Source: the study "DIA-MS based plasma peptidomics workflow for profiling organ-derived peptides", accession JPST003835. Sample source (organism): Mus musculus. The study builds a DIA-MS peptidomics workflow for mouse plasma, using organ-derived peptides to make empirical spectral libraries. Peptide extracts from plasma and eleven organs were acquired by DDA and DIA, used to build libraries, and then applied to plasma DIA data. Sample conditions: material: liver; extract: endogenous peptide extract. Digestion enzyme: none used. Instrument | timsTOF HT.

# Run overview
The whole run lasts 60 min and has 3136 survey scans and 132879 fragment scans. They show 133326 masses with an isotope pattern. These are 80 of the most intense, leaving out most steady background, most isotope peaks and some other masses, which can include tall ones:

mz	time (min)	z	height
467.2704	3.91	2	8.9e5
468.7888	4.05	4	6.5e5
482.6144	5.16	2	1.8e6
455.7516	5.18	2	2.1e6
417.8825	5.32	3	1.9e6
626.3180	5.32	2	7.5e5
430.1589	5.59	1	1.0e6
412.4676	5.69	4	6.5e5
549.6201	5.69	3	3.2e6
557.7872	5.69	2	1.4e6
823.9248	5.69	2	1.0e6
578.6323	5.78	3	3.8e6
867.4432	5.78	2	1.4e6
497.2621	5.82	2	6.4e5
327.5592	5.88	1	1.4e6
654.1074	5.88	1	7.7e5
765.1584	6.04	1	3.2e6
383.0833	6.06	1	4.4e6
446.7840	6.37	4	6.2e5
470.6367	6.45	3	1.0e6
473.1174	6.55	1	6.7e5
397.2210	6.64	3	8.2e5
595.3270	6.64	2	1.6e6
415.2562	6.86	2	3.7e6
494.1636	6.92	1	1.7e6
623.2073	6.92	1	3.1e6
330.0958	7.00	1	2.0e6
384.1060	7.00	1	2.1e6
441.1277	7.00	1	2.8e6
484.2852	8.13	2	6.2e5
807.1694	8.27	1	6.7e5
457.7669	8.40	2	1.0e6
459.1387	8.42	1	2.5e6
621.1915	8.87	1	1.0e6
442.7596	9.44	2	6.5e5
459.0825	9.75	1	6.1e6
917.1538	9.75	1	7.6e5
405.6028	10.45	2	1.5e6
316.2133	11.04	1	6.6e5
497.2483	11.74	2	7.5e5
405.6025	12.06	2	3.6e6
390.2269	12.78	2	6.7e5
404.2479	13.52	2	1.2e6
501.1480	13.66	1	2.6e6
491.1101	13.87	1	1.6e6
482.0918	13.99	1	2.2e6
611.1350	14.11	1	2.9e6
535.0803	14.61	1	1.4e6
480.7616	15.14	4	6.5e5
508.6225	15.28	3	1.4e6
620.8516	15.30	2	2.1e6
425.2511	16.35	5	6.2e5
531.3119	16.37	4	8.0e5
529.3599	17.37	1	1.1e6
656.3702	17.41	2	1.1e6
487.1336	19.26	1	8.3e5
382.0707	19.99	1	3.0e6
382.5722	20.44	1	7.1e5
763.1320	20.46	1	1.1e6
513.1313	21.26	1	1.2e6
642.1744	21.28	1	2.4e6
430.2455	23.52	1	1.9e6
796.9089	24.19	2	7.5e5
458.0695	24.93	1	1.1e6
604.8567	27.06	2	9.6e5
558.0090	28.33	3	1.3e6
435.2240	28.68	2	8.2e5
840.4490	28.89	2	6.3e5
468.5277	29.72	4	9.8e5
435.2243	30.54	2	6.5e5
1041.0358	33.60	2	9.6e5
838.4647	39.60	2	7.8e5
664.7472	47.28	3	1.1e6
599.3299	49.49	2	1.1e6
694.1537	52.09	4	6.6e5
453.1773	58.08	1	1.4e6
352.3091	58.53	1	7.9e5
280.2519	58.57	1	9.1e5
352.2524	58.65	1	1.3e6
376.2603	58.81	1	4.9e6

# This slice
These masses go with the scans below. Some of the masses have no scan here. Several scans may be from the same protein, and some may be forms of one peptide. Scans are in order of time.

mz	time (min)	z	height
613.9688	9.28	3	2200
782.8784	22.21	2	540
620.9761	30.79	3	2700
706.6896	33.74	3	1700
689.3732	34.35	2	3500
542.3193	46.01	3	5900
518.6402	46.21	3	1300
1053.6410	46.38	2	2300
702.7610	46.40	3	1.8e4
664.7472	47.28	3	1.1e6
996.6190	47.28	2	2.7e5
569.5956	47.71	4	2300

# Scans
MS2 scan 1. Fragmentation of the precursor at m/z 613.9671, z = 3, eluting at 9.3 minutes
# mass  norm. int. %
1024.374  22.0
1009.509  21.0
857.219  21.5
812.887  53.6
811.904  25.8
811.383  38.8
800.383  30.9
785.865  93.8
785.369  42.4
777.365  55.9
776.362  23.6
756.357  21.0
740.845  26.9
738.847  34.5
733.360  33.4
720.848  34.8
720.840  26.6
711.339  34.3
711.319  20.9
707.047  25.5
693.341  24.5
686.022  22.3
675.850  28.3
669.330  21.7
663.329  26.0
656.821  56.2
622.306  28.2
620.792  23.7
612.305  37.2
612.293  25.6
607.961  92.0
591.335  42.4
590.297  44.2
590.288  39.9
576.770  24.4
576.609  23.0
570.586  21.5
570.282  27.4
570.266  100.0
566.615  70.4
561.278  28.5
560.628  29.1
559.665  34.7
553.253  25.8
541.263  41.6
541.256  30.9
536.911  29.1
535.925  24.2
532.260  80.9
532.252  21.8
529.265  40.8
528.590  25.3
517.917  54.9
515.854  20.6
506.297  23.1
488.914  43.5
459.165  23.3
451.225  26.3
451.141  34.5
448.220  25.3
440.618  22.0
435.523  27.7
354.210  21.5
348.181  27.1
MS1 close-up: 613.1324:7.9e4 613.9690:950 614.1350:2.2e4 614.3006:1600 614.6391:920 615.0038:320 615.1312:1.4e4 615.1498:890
Best hit: AAKEEAEAQGVRDHESL (99%)
Protein: Hepatoma-derived growth factor (Hdgf, P51859)
Fragment matches: y3 (348.18), y6 (756.36), y11++ (620.79), y13++ (720.84), y14++ (785.37), y16+++ (590.29), b5 (529.27), b8 (800.38), b15++ (811.38), y8-NH3++ (448.22), y11-NH3++ (612.29), y14-H2O++ (776.36), b7-H2O (711.34), b12-NH3++ (612.31), b13-H2O++ (669.33), parent-H2O+++ (607.96)

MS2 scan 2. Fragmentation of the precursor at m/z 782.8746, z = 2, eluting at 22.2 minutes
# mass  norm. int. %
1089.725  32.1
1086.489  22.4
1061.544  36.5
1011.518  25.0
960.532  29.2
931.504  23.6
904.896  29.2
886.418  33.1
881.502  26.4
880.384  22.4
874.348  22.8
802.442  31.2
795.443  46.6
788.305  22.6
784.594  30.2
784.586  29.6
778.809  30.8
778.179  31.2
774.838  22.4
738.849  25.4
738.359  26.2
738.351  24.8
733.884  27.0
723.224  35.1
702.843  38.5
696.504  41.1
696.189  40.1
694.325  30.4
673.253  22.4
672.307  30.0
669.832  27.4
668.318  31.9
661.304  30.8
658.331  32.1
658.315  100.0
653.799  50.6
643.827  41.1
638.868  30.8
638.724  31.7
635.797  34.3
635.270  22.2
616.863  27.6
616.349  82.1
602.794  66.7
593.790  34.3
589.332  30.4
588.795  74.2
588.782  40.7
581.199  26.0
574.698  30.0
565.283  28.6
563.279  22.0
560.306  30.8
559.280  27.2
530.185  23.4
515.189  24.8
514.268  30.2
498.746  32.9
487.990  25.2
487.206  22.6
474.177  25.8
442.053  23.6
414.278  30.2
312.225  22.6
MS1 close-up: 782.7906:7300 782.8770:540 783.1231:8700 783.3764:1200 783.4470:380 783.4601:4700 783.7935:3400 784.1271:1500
Best hit: KAFLEVNEEGSEAAA (90%)
Protein: Antithrombin-III (Serpinc1, P32261)
Fragment matches: b5 (589.33), b7 (802.44), b10++ (559.28), b11++ (602.79), b14++ (738.35), b11-H2O++ (593.79), b12-H2O++ (658.32), b13-NH3++ (694.33), b14++ 13C (738.85)

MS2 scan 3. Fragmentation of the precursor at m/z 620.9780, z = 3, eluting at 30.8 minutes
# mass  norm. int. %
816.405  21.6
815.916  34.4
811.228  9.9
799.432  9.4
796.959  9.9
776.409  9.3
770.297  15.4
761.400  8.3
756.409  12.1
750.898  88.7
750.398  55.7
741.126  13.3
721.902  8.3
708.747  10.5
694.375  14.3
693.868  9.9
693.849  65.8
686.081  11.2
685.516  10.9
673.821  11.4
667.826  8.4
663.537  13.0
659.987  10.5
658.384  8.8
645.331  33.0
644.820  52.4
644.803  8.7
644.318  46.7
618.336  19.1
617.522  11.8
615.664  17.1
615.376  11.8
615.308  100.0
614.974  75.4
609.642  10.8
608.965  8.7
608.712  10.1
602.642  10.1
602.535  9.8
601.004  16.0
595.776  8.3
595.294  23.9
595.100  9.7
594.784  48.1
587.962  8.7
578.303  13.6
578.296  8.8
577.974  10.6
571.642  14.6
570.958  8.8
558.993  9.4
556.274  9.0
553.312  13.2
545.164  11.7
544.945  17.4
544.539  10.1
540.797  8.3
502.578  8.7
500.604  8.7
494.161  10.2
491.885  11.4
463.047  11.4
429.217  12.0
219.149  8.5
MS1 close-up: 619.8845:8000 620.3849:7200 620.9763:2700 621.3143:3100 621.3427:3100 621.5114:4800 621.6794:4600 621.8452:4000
Best hit: ETMLVVHMPRFRTED (90%)
Protein: Antithrombin-III (Serpinc1, P32261)
Fragment matches: y9++ (594.78), y10++ (644.32), y11++ (693.85), y12++ (750.40), y13++ (815.92), parent-H2O+++ (614.97), PRFRT internal (658.38), parent-H2O+++ 13C (615.31), y10++ 13C (644.82), y12++ 13C (750.90)

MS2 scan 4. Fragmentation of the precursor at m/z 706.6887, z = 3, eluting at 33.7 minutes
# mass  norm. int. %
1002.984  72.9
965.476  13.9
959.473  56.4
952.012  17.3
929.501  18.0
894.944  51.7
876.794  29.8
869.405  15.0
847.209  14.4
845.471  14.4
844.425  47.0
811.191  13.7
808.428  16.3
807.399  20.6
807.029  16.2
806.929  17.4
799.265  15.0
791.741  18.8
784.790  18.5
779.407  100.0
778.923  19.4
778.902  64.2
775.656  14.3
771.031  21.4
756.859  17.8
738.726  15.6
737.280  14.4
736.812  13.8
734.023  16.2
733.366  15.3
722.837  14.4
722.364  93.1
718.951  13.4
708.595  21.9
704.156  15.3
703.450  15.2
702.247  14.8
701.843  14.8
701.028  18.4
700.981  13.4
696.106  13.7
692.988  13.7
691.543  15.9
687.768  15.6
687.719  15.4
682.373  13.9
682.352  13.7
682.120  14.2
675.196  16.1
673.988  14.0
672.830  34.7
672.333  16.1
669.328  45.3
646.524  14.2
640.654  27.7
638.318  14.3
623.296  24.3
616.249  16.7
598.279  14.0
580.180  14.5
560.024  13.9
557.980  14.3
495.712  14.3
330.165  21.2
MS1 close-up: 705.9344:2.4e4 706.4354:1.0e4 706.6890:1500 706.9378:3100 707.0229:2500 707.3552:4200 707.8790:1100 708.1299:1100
Best hit: LSETMLVVHMPRFRTEDG (90%)
Protein: Antithrombin-III (Serpinc1, P32261)
Fragment matches: y10++ (623.30), y11++ (672.83), y12++ (722.36), y13++ (778.90), y14++ (844.43), y15++ (894.94), y16++ (959.47), y17++ (1002.98), b3 (330.17), y13++ 13C (779.41)

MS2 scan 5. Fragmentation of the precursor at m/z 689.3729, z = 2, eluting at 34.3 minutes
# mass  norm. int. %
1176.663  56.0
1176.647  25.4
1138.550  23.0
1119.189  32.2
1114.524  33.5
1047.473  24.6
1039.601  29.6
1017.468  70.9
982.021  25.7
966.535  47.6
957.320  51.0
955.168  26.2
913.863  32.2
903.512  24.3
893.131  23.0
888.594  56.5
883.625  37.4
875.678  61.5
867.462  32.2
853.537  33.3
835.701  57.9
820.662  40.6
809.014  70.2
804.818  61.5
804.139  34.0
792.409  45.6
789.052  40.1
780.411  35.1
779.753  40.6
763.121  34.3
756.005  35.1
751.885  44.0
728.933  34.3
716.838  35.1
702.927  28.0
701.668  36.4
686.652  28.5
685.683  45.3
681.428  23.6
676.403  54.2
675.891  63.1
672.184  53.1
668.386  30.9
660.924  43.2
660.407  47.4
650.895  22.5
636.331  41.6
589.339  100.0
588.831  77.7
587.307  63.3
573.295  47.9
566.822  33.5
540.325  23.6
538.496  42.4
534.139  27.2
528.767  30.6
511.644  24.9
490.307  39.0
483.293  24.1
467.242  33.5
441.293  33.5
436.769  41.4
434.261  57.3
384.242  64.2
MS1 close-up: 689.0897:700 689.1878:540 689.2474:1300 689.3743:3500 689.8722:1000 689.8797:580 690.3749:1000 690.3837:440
Best hit: NSPLVSRLTLYD (90%)
Protein: Malate dehydrogenase, mitochondrial (Mdh2, P08249)
Fragment matches: y6 (780.41), y7 (867.46), y8 (966.54), y10 (1176.66), y10++ (588.83), b8++ (434.26)

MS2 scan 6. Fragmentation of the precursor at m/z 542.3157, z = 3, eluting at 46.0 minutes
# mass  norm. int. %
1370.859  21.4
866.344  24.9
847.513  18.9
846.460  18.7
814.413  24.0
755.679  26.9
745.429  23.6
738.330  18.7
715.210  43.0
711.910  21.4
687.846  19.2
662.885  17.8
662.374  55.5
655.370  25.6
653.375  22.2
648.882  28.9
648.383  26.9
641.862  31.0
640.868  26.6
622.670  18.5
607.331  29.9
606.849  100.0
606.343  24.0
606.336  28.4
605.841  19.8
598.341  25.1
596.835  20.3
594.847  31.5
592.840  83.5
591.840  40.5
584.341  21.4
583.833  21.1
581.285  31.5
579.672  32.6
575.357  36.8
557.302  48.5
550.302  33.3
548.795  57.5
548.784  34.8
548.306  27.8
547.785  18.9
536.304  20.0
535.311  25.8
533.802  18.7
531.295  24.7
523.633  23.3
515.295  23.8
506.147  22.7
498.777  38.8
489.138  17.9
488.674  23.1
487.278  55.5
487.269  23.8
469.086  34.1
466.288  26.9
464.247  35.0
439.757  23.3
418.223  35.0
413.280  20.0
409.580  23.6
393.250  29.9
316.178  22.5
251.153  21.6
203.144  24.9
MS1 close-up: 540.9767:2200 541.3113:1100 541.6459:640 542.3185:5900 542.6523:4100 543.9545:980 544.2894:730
Best hit: HLSSNKFSVLVPLLA (90%)
Protein: Peroxisomal coenzyme A diphosphatase NUDT7 (Nudt7, Q99P30)
Fragment matches: y4 (413.28), b2 (251.15), b7 (814.41), b10++ (557.30), b11++ (606.85), b12++ (655.37), b13++ (711.91), b10-H2O++ (548.31), b10-NH3++ (548.80)

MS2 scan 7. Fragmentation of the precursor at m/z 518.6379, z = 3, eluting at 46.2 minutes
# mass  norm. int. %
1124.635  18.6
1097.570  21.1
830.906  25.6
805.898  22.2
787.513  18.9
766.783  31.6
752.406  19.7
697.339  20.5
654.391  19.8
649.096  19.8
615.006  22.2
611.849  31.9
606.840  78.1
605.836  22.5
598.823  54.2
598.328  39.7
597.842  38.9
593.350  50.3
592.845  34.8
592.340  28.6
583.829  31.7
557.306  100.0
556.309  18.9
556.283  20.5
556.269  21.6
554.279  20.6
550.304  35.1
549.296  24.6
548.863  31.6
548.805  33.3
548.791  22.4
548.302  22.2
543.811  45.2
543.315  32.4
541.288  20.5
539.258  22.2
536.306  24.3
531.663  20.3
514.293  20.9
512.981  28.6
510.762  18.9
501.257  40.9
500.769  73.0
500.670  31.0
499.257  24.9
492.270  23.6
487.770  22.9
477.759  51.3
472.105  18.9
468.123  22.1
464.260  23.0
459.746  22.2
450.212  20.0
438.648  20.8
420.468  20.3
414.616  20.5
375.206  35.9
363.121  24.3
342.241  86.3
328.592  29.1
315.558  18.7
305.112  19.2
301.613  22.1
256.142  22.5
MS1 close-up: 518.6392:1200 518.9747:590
Compared with scan 6, this peptide measures about 71.03 Da lighter. Recurring here: that scan's b10++ and b11++. Shifted by that mass: that scan's y4 to 342.24 (y3 here).
Best hit: HLSSNKFSVLVPLL (90%)
Protein: Peroxisomal coenzyme A diphosphatase NUDT7 (Nudt7, Q99P30)
Fragment matches: y3 (342.24), b5 (539.26), b9++ (500.77), b10++ (557.31), b11++ (606.84), b10-H2O++ (548.30), b10-NH3++ (548.79), b11-H2O++ (597.84), b11-NH3++ (598.33), b10-NH3++ 13C (549.30)

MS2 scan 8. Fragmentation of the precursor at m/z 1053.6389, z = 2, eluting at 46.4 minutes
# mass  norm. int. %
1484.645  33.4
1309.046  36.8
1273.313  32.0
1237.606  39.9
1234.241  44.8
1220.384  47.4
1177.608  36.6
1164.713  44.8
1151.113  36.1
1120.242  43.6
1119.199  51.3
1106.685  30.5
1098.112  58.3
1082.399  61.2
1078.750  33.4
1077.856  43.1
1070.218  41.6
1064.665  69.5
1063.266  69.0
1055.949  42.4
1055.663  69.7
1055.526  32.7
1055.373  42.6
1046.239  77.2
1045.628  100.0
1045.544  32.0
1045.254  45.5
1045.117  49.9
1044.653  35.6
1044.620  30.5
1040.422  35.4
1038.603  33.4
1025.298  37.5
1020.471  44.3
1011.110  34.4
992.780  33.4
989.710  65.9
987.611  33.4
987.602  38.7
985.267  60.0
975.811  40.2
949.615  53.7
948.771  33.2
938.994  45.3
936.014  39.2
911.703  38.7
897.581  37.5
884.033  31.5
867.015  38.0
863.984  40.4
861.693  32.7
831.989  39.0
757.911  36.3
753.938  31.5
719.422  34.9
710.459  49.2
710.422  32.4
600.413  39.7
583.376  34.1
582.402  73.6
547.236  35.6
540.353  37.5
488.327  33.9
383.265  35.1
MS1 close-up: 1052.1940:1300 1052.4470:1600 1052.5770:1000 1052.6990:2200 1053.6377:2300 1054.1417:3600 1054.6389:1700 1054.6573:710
Best hit: AKVAVLGASGGIGQPLSLLLKN (90%)
Protein: Malate dehydrogenase, mitochondrial (Mdh2, P08249)
Fragment matches: y5 (600.41), y8 (897.58), b6 (582.40), b8 (710.46), b16++ (710.42), b17++ (753.94), b19++ (867.02), b21++ (987.61), parent-NH3++ (1045.12)

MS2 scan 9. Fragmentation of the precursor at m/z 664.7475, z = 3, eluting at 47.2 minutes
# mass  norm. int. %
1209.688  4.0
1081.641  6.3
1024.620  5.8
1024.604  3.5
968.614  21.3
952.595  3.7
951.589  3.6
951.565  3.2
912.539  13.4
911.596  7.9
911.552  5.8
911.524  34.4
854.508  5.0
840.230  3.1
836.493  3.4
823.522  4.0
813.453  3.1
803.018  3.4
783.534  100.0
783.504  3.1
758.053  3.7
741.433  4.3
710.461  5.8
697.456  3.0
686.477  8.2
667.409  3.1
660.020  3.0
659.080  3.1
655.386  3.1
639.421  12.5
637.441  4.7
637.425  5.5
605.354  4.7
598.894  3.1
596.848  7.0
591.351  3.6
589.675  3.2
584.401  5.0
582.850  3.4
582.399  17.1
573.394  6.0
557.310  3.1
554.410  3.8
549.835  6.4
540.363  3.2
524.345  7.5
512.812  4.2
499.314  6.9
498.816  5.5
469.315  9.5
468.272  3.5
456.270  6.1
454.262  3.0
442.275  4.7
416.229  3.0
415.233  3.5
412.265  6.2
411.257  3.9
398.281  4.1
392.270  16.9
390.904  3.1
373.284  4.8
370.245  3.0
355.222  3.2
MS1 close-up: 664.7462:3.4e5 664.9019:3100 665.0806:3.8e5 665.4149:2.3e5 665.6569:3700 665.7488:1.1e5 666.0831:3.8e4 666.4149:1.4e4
Against scan 8, this peptide measures about 114.04 Da lighter. Shared peaks include that scan's b6 and b8. Moved by the same mass: scan 8's y8 to 783.53 (y7 here).
Best hit: AKVAVLGASGGIGQPLSLLLK (99%)
Protein: Malate dehydrogenase, mitochondrial (Mdh2, P08249)
Fragment matches: y3 (373.28), y5 (573.39), y6 (686.48), y7 (783.53), y7++ (392.27), y8 (911.60), y9 (968.61), b4 (370.25), b5 (469.32), b6 (582.40), b7 (639.42), b8 (710.46), b10 (854.51), b11 (911.52), b11++ (456.27), b12 (1024.62), b12++ (512.81), b13 (1081.64), b14 (1209.69), b14++ (605.35), y9-NH3 (951.59), y20-NH3++ (952.60), b10-H2O (836.49), parent-NH3+++ (659.08), PLSLL internal (524.35), PLSLLL internal (637.43)

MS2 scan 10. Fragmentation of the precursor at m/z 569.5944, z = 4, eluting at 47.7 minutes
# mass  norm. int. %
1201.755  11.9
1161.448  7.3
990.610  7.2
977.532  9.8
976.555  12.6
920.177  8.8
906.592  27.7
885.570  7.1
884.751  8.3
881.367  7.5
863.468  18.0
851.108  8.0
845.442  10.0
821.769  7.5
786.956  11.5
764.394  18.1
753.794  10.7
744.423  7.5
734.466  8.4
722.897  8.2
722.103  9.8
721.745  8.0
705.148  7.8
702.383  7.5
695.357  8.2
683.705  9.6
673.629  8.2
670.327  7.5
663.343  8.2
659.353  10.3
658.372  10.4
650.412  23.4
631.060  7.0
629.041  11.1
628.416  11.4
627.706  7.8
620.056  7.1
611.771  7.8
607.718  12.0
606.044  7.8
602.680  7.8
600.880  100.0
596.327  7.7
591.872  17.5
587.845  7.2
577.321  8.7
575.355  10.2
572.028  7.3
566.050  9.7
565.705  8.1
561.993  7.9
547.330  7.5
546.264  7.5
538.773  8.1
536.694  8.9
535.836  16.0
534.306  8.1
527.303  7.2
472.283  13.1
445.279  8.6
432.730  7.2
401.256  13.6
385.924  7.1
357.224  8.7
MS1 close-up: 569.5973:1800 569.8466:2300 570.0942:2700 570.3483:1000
Best hit: LSSNKFSVLVPLLARGGKLYL (90%)
Protein: Peroxisomal coenzyme A diphosphatase NUDT7 (Nudt7, Q99P30)
Fragment matches: y9 (990.61), y11++ (600.88), y12++ (650.41), b7 (764.39), b8 (863.47), b9 (976.56), b6-H2O (659.35), b8-H2O (845.44)

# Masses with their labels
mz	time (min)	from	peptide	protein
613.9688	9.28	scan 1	AAKEEAEAQGVRDHESL	Hdgf
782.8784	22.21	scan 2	KAFLEVNEEGSEAAA	Serpinc1
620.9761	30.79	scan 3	ETMLVVHMPRFRTED	Serpinc1
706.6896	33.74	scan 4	LSETMLVVHMPRFRTEDG	Serpinc1
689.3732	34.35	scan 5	NSPLVSRLTLYD	Mdh2
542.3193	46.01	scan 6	HLSSNKFSVLVPLLA	Nudt7
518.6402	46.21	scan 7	HLSSNKFSVLVPLL	Nudt7
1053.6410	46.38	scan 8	AKVAVLGASGGIGQPLSLLLKN	Mdh2
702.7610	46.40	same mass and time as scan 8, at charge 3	AKVAVLGASGGIGQPLSLLLKN	Mdh2
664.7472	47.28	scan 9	AKVAVLGASGGIGQPLSLLLK	Mdh2
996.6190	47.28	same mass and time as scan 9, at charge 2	AKVAVLGASGGIGQPLSLLLK	Mdh2
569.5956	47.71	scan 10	LSSNKFSVLVPLLARGGKLYL	Nudt7

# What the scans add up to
- Scans 2, 3 and 4: 3 peptides of Antithrombin-III (Serpinc1, P32261). These scans cover residues 344-361 and 403-417 of its 465 residues.
- Scans 5, 8 and 9: 3 peptides of Malate dehydrogenase, mitochondrial (Mdh2, P08249). These scans cover residues 25-57 of its 338 residues.
- Scans 6, 7 and 10: 3 peptides of Peroxisomal coenzyme A diphosphatase NUDT7 (Nudt7, Q99P30). These scans cover residues 34-55 of its 236 residues.